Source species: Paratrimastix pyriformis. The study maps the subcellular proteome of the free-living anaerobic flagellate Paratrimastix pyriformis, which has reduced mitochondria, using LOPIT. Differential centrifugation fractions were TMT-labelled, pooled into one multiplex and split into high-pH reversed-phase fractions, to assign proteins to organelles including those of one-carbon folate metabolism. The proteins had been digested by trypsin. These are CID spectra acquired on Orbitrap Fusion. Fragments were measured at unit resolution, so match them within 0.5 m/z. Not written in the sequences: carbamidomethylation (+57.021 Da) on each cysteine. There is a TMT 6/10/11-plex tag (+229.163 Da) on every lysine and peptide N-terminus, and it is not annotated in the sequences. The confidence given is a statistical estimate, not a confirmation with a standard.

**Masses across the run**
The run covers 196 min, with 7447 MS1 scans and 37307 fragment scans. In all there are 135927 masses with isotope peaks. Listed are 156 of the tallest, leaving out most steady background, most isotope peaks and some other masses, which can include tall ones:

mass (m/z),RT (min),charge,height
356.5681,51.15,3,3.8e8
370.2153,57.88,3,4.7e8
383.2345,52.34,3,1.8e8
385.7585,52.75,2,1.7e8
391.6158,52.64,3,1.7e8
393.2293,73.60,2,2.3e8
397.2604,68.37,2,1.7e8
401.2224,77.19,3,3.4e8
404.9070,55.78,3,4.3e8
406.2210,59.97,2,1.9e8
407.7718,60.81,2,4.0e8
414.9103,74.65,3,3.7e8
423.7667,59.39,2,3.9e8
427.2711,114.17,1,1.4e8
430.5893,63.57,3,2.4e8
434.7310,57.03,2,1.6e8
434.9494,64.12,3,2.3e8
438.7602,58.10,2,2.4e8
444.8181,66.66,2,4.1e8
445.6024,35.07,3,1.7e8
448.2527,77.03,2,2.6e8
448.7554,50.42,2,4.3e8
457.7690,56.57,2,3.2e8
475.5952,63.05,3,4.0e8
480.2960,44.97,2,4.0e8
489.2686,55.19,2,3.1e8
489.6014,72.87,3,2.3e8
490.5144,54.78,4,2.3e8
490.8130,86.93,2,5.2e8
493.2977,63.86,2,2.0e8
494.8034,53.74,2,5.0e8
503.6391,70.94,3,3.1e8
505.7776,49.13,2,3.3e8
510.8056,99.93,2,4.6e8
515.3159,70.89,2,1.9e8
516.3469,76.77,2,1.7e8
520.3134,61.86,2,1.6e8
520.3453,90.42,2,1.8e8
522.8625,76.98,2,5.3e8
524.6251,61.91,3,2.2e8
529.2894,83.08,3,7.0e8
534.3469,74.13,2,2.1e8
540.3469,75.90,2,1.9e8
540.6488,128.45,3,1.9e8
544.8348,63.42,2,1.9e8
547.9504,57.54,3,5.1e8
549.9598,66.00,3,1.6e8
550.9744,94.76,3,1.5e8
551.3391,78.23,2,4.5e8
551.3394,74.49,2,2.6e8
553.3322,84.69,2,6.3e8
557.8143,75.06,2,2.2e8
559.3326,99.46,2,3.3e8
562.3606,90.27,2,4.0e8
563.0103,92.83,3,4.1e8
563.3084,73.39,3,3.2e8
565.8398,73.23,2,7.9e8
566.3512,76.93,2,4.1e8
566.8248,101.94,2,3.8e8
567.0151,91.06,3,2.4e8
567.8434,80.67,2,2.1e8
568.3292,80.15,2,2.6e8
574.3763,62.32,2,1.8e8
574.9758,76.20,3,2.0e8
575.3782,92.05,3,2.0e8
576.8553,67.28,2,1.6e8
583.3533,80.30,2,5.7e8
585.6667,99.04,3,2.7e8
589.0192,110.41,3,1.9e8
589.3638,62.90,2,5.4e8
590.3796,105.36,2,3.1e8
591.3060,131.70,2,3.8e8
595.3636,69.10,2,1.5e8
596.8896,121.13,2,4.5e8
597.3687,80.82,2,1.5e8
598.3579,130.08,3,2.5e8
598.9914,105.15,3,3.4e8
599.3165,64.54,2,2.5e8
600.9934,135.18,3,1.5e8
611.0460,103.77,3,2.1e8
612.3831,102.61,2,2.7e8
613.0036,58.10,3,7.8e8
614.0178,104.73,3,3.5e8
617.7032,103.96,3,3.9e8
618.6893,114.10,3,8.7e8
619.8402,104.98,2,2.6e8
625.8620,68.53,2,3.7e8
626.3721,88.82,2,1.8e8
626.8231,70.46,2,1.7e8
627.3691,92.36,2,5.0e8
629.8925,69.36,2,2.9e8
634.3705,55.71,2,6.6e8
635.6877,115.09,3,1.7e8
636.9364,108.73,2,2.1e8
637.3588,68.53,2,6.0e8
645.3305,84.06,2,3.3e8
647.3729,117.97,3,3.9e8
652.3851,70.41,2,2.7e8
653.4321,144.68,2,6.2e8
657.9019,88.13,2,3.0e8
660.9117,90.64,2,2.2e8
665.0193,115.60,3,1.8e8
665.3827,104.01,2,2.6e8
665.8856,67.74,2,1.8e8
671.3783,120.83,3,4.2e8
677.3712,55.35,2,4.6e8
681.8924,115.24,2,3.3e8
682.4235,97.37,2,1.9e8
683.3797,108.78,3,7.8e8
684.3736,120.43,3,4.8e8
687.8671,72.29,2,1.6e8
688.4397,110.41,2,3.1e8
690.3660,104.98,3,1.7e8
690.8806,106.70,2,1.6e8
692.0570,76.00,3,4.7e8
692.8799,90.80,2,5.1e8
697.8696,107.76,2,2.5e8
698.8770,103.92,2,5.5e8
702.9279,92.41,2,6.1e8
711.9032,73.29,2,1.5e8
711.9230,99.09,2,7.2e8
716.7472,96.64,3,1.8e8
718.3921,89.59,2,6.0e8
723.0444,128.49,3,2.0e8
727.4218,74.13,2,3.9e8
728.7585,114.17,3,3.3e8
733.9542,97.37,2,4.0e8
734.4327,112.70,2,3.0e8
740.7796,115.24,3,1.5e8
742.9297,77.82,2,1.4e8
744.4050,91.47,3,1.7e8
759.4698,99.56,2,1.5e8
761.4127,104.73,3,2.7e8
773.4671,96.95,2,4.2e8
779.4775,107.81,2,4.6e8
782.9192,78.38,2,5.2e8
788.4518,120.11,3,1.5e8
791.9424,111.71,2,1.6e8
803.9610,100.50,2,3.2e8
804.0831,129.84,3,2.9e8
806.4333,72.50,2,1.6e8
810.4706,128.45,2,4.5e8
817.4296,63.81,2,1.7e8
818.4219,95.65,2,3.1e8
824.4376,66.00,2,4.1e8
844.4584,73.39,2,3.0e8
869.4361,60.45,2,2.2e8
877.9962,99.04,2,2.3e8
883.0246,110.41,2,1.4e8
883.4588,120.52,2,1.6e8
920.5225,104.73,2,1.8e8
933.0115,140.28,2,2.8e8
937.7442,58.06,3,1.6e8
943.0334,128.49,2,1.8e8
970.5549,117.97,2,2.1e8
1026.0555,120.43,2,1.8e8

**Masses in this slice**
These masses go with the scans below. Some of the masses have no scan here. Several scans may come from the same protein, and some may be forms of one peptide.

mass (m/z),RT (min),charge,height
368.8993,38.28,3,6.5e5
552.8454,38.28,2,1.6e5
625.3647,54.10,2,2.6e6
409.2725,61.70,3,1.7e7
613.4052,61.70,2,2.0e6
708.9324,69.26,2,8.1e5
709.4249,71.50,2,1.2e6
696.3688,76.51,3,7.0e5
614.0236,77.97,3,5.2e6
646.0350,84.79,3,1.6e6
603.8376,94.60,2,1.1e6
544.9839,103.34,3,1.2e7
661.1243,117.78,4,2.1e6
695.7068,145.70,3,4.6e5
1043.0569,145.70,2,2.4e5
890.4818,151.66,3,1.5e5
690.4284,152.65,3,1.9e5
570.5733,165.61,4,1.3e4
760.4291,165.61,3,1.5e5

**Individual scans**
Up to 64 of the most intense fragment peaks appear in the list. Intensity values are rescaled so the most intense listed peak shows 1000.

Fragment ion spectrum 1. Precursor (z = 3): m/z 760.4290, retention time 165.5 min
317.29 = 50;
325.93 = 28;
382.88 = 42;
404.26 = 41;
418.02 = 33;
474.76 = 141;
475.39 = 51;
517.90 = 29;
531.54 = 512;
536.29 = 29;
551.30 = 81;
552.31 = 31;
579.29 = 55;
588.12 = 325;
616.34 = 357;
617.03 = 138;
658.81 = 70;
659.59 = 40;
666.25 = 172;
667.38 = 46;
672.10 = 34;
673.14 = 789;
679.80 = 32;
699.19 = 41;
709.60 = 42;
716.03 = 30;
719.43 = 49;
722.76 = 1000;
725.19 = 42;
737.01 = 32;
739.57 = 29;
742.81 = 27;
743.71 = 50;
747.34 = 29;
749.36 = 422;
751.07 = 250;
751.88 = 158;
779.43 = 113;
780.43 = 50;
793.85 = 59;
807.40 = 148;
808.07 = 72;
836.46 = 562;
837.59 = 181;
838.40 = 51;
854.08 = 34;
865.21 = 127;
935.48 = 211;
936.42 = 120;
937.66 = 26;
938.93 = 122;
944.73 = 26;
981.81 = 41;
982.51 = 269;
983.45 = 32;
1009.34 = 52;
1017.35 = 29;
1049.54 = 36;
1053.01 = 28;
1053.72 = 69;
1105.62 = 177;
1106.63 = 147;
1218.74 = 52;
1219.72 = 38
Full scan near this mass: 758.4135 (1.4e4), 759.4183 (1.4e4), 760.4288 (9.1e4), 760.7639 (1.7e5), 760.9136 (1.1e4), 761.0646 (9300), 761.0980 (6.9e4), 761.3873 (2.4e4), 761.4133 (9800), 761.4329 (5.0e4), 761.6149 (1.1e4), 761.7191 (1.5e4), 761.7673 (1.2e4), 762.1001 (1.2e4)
Fragment annotation:
mz,ion
317.29,y3
404.26,y4
474.76,b7^2
531.54,b8^2
551.30,y5
552.31,y5 13C
588.12,b9^2
616.34,b10^2
666.25,y6
667.38,y6 13C
673.14,b11^2
722.76,b12^2
751.07,b13^2
779.43,y7
780.43,y7 13C
807.40,b14^2
836.46,y8
837.59,y8 13C
865.21,b15^2
935.48,y9
936.42,y9 13C
938.93,b16^2
982.51,b17^2
1053.01,b19^2
1105.62,y11
1106.63,y11 13C
1218.74,y12
1219.72,y12 13C
ID: APHDLANLLGLVGLDFSAAR
Certainty: confident, 99%
Source protein: Ribonuclease P protein subunit p30 (PAPYR_3837, A0ABQ8ULP7)

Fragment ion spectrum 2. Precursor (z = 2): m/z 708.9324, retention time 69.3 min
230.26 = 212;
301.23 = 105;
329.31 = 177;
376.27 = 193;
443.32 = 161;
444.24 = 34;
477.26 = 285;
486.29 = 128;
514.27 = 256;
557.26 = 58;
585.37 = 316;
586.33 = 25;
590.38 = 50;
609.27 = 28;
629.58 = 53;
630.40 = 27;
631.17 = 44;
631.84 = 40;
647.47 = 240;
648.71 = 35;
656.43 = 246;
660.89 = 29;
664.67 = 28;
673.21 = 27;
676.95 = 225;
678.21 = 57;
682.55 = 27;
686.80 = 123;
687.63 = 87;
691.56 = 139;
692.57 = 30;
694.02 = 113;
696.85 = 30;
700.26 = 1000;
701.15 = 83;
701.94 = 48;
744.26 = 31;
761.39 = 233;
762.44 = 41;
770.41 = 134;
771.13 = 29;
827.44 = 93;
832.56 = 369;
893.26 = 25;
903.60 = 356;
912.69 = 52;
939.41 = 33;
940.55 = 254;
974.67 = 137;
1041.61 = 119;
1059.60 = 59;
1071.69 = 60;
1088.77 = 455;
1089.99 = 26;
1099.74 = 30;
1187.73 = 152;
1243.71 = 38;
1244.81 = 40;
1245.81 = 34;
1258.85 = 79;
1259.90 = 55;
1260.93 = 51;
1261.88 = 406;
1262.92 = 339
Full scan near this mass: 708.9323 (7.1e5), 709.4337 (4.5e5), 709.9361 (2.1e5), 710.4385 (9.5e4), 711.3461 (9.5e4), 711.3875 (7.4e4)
Fragment annotation:
mz,ion
301.23,a1
329.31,b1
376.27,y1
443.32,b2
444.24,b2 13C
477.26,y2
486.29,a3
514.27,b3
585.37,b4
586.33,b4 13C
590.38,y3
647.47,y4
656.43,b5
700.26,precursor-H2O^2
761.39,y5
762.44,y5 13C
770.41,b6
827.44,b7
832.56,y6
903.60,y7
940.55,b8
974.67,y8
1041.61,b9
1071.69,y9-NH3
1088.77,y9
ID: VNAAANGITK
Certainty: confident, 99%
Source protein: S-adenosylmethionine-dependent methyltransferase (PAPYR_994, A0ABQ8UTB0)

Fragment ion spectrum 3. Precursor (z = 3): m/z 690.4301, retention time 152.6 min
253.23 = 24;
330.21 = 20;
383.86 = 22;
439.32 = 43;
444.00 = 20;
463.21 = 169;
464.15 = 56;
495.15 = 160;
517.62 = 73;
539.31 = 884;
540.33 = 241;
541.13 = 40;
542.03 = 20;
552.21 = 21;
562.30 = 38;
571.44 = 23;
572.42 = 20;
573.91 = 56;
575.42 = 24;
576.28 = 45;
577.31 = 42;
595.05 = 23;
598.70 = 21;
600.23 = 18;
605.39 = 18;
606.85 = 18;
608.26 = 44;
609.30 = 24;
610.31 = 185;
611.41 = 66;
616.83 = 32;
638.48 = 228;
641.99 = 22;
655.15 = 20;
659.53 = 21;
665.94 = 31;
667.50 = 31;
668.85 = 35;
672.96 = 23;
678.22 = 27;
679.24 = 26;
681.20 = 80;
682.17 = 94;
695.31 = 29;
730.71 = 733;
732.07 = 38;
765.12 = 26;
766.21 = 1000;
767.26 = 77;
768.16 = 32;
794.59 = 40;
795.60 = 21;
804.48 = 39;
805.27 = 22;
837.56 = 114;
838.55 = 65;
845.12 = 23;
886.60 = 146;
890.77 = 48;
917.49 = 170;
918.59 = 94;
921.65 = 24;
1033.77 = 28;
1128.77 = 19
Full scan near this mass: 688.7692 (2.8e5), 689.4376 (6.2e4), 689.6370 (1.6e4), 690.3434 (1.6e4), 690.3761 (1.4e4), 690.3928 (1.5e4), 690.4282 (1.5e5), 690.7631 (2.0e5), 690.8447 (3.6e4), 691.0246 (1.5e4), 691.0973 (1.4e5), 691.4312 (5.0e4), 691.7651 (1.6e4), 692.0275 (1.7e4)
Fragment annotation:
mz,ion
539.31,y5
540.33,y5 13C
573.91,b10^2
610.31,y6
611.41,y6 13C
616.83,y12^2
638.48,b11^2
667.50,b5
681.20,y7
730.71,b13^2
766.21,b14^2
794.59,y8
795.60,y8 13C
837.56,b7
838.55,b7 13C
917.49,b8-NH3
918.59,b8-NH3 13C
1033.77,b9
ID: AVAPVVAPVLEIAAPPGLR
Certainty: fairly confident, 90%
Source protein: Uncharacterized protein (PAPYR_2459, A0ABQ8UPB6)

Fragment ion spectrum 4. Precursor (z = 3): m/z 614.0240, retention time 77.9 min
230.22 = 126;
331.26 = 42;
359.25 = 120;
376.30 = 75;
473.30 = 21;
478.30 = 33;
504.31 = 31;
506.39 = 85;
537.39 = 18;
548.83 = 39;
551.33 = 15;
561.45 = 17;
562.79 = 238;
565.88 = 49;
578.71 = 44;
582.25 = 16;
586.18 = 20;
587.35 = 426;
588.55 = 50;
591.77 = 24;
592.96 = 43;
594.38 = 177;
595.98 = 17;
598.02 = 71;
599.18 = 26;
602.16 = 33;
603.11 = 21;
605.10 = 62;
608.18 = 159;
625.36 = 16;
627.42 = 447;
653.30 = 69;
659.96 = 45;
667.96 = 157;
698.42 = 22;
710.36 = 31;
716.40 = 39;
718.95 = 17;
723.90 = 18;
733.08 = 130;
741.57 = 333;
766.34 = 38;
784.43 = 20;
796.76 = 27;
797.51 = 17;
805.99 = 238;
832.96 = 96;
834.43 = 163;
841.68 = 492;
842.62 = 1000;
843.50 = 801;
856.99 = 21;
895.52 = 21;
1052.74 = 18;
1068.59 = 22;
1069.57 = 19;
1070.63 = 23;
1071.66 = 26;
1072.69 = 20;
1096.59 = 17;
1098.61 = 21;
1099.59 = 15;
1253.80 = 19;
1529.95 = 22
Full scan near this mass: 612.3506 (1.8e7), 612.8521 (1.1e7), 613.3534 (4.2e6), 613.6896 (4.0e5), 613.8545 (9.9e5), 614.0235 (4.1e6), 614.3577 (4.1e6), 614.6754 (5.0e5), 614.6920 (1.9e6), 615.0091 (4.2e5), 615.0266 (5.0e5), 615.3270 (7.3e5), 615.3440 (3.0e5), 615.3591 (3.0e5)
Fragment annotation: -
ID: not identified

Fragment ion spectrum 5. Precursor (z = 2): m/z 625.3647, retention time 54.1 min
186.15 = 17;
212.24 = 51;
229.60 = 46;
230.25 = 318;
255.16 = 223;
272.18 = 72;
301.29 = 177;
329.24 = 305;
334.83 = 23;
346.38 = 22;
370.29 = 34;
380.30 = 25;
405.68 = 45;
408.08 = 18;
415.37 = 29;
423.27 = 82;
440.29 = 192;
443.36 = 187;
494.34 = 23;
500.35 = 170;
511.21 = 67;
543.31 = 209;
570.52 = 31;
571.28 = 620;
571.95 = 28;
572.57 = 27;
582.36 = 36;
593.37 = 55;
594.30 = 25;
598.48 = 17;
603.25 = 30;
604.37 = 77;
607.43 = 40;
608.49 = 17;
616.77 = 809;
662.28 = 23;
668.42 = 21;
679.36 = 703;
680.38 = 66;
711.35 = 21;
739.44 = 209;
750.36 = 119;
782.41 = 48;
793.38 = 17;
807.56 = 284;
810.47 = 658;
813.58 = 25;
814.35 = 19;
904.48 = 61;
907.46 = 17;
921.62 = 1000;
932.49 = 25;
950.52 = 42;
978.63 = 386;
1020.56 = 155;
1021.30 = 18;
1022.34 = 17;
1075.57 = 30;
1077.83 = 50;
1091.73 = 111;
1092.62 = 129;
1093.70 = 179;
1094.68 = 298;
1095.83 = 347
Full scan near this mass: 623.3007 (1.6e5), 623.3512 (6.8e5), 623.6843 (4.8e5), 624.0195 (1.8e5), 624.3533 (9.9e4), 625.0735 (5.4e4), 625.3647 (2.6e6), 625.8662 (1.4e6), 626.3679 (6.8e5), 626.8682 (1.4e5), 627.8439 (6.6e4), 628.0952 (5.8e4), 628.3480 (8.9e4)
Fragment annotation:
mz,ion
255.16,y2-NH3
272.18,y2
301.29,a1
329.24,b1
423.27,y4-NH3
440.29,y4 or b2-NH3
494.34,y5-NH3
511.21,y5
543.31,a3
571.28,b3
582.36,y6
616.77,precursor-H2O^2
662.28,y7-NH3
668.42,b4
679.36,y7
680.38,y7 13C
739.44,b5
810.47,b6
904.48,y9-NH3
907.46,b7
921.62,y9
978.63,b8
1075.57,b9
ID: VQNPAAPAPR
Certainty: fairly confident, 90%
Other possibilities: VNQPAAPAPR [doubtful, 10%]
The peaks leave doubt about the order of one residue pair.
Source protein: Low-density lipoprotein receptor-related protein (PAPYR_7677, A0ABQ8UCE5)

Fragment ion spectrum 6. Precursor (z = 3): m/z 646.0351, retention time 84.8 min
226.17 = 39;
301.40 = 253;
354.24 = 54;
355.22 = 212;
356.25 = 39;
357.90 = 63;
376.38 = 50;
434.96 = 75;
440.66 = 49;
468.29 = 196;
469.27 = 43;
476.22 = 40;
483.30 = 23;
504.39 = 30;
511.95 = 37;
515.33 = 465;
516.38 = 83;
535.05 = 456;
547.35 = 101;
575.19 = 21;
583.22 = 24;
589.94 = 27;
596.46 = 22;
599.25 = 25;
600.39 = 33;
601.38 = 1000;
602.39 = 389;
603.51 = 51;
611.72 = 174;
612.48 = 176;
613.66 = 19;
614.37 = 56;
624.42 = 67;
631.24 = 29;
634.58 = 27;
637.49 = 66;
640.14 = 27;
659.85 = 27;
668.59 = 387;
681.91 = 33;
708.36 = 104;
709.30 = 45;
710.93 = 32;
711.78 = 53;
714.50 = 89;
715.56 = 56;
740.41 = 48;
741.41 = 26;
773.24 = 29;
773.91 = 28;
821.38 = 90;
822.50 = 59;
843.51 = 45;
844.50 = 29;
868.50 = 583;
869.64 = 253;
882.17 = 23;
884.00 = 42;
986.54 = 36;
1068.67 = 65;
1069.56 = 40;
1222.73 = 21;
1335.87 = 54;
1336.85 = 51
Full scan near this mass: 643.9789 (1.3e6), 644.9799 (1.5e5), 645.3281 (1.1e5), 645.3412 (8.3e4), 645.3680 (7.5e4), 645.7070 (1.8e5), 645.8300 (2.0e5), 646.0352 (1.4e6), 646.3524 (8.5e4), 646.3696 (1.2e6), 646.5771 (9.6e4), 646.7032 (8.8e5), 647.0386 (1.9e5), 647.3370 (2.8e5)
Fragment annotation:
mz,ion
301.40,y3^2
357.90,y4^2
376.38,y1
483.30,b7^2
504.39,y2
511.95,b8^2
515.33,b3
516.38,b3 13C
535.05,y8^2
547.35,b9^2
601.38,y3
602.39,y3 13C
611.72,b10^2
612.48,b4
613.66,b4 13C
668.59,b11^2
708.36,b12-H2O^2 or b12-NH3^2
714.50,y4
740.41,b5
741.41,b5 13C
843.51,y5
844.50,y5 13C
868.50,b6
869.64,b6 13C
1068.67,y8
1069.56,y8 13C
1222.73,b10
1335.87,b11
1336.85,b11 13C
ID: DAVPQQPGAELPQK
Certainty: confident, 99%
Source protein: S-adenosylmethionine-dependent methyltransferase (PAPYR_994, A0ABQ8UTB0)

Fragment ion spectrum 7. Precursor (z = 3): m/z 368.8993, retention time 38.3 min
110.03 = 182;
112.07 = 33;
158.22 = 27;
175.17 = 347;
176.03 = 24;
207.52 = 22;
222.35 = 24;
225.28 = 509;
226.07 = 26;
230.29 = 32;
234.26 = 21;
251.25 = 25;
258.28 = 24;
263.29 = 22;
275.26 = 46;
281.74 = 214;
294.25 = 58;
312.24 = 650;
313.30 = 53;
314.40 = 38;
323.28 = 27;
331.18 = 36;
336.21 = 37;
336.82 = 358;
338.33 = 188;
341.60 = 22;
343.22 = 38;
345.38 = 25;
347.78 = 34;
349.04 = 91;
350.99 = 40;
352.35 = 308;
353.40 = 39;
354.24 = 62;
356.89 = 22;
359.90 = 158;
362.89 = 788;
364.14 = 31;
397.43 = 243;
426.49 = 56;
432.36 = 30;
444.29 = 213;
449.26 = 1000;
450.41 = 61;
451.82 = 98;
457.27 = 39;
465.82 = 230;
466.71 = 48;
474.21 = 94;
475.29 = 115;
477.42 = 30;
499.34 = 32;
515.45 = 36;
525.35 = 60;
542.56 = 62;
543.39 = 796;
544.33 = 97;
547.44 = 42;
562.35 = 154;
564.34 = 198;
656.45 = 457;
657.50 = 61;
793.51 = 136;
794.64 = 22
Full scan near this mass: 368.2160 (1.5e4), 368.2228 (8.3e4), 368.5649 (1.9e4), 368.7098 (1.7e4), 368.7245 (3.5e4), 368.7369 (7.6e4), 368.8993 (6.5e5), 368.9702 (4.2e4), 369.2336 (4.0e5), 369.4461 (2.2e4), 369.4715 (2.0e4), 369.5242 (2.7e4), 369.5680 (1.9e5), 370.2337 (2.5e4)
Fragment annotation:
mz,ion
110.03,imm. H
175.17,y1
225.28,y3^2
281.74,y4^2
312.24,y2
331.18,y5^2
343.22,b1
362.89,precursor-H2O^3
397.43,b5^2
444.29,b2
449.26,y3
450.41,y3 13C
465.82,b6^2
515.45,a3
525.35,b3-H2O
543.39,b3
544.33,b3 13C
562.35,y4
656.45,b4
657.50,b4 13C
793.51,b5
794.64,b5 13C
ID: LTVIHHR
Certainty: confident, 99%
Source protein: Fungal lipase-like domain-containing protein (PAPYR_12405, A0ABQ8U6H4)

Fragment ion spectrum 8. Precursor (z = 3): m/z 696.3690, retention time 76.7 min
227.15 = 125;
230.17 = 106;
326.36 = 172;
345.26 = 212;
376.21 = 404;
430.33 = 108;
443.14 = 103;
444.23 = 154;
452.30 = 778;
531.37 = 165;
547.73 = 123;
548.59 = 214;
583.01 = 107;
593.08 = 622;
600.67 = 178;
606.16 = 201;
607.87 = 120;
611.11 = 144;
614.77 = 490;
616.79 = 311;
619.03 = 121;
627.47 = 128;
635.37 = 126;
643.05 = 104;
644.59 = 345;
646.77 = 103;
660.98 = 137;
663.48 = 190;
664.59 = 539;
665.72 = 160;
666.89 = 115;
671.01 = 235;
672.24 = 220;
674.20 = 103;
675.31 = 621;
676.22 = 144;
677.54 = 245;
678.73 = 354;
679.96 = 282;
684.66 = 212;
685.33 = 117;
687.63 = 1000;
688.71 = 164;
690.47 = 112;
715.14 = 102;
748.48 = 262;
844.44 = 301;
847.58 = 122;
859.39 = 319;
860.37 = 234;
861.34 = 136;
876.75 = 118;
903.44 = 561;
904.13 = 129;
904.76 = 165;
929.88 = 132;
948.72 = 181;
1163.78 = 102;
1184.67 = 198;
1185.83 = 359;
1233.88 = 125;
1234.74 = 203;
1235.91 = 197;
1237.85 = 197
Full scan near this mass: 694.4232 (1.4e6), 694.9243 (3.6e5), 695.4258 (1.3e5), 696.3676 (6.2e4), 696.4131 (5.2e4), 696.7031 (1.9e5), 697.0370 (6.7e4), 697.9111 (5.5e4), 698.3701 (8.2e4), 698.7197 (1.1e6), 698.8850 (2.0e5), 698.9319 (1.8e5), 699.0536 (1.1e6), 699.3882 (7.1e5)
Fragment annotation:
mz,ion
376.21,y1
430.33,b2 or b7^2
452.30,y6^2
593.08,b10^2
614.77,y9^2
690.47,precursor-H2O^3
715.14,y11^2
847.58,b15-H2O^2
859.39,b7
903.44,y6
1184.67,b10
ID: EAAGTAEPEVPEAETK
Certainty: fairly confident, 90%
Source protein: S-adenosylmethionine-dependent methyltransferase (PAPYR_994, A0ABQ8UTB0)

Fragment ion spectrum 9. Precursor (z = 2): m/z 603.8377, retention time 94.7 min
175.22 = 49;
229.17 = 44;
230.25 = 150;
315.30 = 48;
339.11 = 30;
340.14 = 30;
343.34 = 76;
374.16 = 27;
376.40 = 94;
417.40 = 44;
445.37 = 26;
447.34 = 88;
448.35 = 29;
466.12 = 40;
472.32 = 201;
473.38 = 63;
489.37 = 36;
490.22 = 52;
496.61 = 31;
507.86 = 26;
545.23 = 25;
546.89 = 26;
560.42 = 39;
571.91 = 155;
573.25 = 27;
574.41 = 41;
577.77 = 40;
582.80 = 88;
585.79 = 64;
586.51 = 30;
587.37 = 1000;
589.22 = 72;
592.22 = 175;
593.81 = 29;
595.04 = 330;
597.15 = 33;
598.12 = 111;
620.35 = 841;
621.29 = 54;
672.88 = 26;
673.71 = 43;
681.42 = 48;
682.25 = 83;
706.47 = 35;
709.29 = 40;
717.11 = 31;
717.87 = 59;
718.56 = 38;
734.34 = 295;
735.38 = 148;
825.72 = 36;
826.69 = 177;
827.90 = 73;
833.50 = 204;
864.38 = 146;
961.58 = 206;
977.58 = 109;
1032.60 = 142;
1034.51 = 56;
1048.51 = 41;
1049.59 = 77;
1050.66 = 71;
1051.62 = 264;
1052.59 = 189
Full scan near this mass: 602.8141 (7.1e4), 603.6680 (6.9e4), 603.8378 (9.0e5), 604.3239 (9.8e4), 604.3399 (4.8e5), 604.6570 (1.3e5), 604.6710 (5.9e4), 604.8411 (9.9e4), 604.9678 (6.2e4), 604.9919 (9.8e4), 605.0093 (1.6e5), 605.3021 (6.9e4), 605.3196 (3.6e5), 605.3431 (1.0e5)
Fragment annotation:
mz,ion
175.22,y1
229.17,y2-NH3
315.30,a1
343.34,b1
374.16,y3
472.32,b2
587.37,b3
595.04,precursor-H2O^2
620.35,y5
621.29,y5 13C
706.47,a4
734.34,b4
735.38,y6
833.50,b5
864.38,y7
961.58,b6
1032.60,b7
ID: LEDFVQAR
Certainty: confident, 99%
Source protein: RNase P protein subunit (PAPYR_6446, A0ABQ8UKT8)

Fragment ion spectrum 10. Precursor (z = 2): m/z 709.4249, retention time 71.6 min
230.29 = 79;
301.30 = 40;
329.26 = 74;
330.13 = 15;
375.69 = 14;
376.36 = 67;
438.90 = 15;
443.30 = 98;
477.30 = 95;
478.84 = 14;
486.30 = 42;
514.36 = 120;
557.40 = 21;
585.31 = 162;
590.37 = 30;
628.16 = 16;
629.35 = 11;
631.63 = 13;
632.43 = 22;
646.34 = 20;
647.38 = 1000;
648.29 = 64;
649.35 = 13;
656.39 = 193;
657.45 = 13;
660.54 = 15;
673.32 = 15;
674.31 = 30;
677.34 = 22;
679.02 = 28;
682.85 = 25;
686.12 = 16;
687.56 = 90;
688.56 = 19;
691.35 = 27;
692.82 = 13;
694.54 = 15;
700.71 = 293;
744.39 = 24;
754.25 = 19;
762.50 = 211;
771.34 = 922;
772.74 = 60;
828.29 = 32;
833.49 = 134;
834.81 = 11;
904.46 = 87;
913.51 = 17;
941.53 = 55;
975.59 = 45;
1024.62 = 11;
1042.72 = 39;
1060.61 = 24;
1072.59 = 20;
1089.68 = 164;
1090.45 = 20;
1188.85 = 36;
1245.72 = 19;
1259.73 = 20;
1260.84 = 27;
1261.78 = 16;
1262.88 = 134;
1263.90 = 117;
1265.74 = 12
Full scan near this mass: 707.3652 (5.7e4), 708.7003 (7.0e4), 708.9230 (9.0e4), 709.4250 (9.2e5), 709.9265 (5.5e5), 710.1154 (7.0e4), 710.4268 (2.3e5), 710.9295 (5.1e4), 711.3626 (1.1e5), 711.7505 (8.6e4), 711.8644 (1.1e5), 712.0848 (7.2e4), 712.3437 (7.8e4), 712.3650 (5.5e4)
Compared with scan 2, this peptide measures about 0.98 Da heavier. The peaks in common include scan 2's b2, b3, b4, b5, y1, y2, y3 and y4.
Fragment annotation:
mz,ion
301.30,a1
329.26,b1
376.36,y1
443.30,b2
477.30,y2
486.30,a3
514.36,b3
557.40,a4
585.31,b4
590.37,y3
647.38,y4
648.29,y4 13C
656.39,b5
657.45,b5 13C
700.71,precursor-H2O^2
744.39,y5-H2O
762.50,y5
771.34,b6
833.49,y6
904.46,y7
941.53,b8
975.59,y8
1024.62,b9-H2O
1042.72,b9
1072.59,y9-NH3
1089.68,y9
ID: VNAAAN(+0.98)GITK
Certainty: confident, 99%
Source protein: S-adenosylmethionine-dependent methyltransferase (PAPYR_994, A0ABQ8UTB0)

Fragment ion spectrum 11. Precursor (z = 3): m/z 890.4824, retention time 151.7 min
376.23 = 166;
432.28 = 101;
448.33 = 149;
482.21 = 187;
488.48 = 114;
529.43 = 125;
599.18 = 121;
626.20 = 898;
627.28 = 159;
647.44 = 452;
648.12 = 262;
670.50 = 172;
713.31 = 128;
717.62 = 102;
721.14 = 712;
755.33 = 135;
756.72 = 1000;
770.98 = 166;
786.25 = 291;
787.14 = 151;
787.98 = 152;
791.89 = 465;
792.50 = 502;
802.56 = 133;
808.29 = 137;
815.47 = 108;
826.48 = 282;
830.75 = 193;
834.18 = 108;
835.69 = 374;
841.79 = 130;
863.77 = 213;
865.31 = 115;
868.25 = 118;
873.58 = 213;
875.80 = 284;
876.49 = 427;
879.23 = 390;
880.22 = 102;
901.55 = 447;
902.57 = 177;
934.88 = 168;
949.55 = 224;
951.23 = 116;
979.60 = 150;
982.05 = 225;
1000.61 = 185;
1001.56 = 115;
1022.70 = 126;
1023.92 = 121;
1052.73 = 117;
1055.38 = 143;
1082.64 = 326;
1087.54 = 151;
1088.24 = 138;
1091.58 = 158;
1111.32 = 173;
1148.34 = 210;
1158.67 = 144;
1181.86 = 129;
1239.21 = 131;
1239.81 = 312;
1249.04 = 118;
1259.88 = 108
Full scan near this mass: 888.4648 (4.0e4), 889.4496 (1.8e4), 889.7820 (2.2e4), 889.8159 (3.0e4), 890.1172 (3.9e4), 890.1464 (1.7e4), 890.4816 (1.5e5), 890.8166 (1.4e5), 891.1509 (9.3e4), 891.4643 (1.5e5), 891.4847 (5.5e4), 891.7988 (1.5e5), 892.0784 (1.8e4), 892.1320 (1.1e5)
Fragment annotation:
mz,ion
432.28,y4
529.43,y5
626.20,y6
627.28,y6 13C
670.50,b5
721.14,b12^2
756.72,b13^2
791.89,b14^2
835.69,b15^2
901.55,y8
902.57,y8 13C
1000.61,y9
1001.56,y9 13C
1022.70,b18^2
1052.73,b9
1087.54,y10
1158.67,y11
ID: QVAAAPTLAQLFAASVDCPPGTVR
Certainty: confident, 99%
Source protein: Low-density lipoprotein receptor-related protein (PAPYR_7677, A0ABQ8UCE5)

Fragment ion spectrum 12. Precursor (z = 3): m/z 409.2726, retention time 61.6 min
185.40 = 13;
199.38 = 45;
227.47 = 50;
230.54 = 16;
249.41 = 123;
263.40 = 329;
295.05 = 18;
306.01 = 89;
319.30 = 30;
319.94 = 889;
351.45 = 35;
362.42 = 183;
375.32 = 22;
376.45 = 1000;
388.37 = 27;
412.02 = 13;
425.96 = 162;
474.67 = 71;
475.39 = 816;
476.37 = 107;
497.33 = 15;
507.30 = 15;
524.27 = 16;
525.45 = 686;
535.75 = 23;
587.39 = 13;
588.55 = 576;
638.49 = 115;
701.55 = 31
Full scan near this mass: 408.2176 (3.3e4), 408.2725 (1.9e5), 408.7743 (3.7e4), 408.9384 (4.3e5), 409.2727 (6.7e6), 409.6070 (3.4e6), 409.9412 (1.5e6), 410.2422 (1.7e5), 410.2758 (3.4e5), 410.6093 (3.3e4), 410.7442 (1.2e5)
Fragment annotation:
mz,ion
263.40,b3^2
319.94,b4^2
351.45,y4^2
376.45,y1 or b5^2
388.37,b2
425.96,b6^2
475.39,y2
476.37,y2 13C
525.45,b3
588.55,y3
638.49,b4
701.55,y4
ID: ASHLLVK
Certainty: confident, 99%
Source protein: peptidylprolyl isomerase (PAPYR_2114, A0ABQ8USW5)

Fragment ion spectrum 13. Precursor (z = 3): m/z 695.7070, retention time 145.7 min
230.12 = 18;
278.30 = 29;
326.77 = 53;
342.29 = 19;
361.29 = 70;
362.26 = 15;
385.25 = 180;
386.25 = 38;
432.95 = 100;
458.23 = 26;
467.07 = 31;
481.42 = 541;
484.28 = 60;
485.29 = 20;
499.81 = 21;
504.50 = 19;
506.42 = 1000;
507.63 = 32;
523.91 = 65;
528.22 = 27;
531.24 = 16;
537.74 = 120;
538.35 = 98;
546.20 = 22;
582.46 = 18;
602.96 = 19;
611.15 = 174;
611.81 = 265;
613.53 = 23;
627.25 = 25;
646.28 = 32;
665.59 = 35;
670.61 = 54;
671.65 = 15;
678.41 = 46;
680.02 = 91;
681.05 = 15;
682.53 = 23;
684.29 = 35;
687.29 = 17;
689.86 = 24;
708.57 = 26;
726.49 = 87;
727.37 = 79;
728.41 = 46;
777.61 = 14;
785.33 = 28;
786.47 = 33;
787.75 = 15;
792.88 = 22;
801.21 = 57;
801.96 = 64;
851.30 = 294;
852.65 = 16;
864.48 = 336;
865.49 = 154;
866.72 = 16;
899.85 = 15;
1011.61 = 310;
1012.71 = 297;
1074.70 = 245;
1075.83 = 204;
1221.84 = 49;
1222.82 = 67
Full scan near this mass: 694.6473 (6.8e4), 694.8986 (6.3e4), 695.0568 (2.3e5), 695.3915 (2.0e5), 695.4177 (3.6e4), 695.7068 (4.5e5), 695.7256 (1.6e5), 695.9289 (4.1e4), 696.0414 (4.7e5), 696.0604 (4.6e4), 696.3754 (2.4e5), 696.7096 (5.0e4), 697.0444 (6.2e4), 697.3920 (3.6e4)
Fragment annotation:
mz,ion
361.29,b1
362.26,b1 13C
385.25,y3
386.25,y3 13C
432.95,b6^2
481.42,b7^2
484.28,y4
485.29,y4 13C
506.42,y8^2
537.74,b8^2
611.81,y10^2
670.61,y5
671.65,y5 13C
851.30,b13^2
864.48,b6
865.49,b6 13C
1011.61,y8
1074.70,b8
1075.83,b8 13C
1221.84,y10
ID: MPPPPDPLPEDWVPLR
Certainty: confident, 99%
Source protein: S-adenosylmethionine-dependent methyltransferase (PAPYR_994, A0ABQ8UTB0)

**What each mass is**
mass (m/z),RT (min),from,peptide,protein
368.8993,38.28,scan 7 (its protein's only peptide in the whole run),LTVIHHR,Fungal lipase-like domain-containing protein (A0ABQ8U6H4) (rests on one peptide)
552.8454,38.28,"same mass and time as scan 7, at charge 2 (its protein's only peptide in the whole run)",LTVIHHR,Fungal lipase-like domain-containing protein (A0ABQ8U6H4) (rests on one peptide)
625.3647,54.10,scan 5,VQNPAAPAPR,Low-density lipoprotein receptor-related protein (A0ABQ8UCE5)
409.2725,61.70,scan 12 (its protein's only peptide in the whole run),ASHLLVK,peptidylprolyl isomerase (A0ABQ8USW5) (rests on one peptide)
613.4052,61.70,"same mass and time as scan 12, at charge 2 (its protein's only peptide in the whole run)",ASHLLVK,peptidylprolyl isomerase (A0ABQ8USW5) (rests on one peptide)
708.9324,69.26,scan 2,VNAAANGITK,S-adenosylmethionine-dependent methyltransferase (A0ABQ8UTB0)
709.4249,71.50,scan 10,VNAAAN(+0.98)GITK,S-adenosylmethionine-dependent methyltransferase (A0ABQ8UTB0)
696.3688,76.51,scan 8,EAAGTAEPEVPEAETK,S-adenosylmethionine-dependent methyltransferase (A0ABQ8UTB0)
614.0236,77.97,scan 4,unassigned,-
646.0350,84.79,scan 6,DAVPQQPGAELPQK,S-adenosylmethionine-dependent methyltransferase (A0ABQ8UTB0)
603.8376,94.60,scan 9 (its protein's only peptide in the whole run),LEDFVQAR,RNase P protein subunit (A0ABQ8UKT8) (rests on one peptide)
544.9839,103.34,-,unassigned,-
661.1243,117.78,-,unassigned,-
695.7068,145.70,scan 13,MPPPPDPLPEDWVPLR,S-adenosylmethionine-dependent methyltransferase (A0ABQ8UTB0)
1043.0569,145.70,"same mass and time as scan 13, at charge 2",MPPPPDPLPEDWVPLR,S-adenosylmethionine-dependent methyltransferase (A0ABQ8UTB0)
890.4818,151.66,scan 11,QVAAAPTLAQLFAASVDCPPGTVR,Low-density lipoprotein receptor-related protein (A0ABQ8UCE5)
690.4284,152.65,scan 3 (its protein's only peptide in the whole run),AVAPVVAPVLEIAAPPGLR,Uncharacterized protein (A0ABQ8UPB6) (rests on one peptide)
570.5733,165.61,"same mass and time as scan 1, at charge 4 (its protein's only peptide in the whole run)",APHDLANLLGLVGLDFSAAR,Ribonuclease P protein subunit p30 (A0ABQ8ULP7) (rests on one peptide)
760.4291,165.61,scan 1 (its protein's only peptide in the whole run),APHDLANLLGLVGLDFSAAR,Ribonuclease P protein subunit p30 (A0ABQ8ULP7) (rests on one peptide)

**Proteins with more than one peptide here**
- Scans 2, 6, 8, 10 and 13: 4 peptides of S-adenosylmethionine-dependent methyltransferase (PAPYR_994, A0ABQ8UTB0). These scans cover residues 145-158, 160-175, 527-542 and 856-865 of its 1026 residues.
- Scans 5 and 11: 2 peptides of Low-density lipoprotein receptor-related protein (PAPYR_7677, A0ABQ8UCE5). These scans cover residues 2209-2218 and 8549-8572 of its 9466 residues.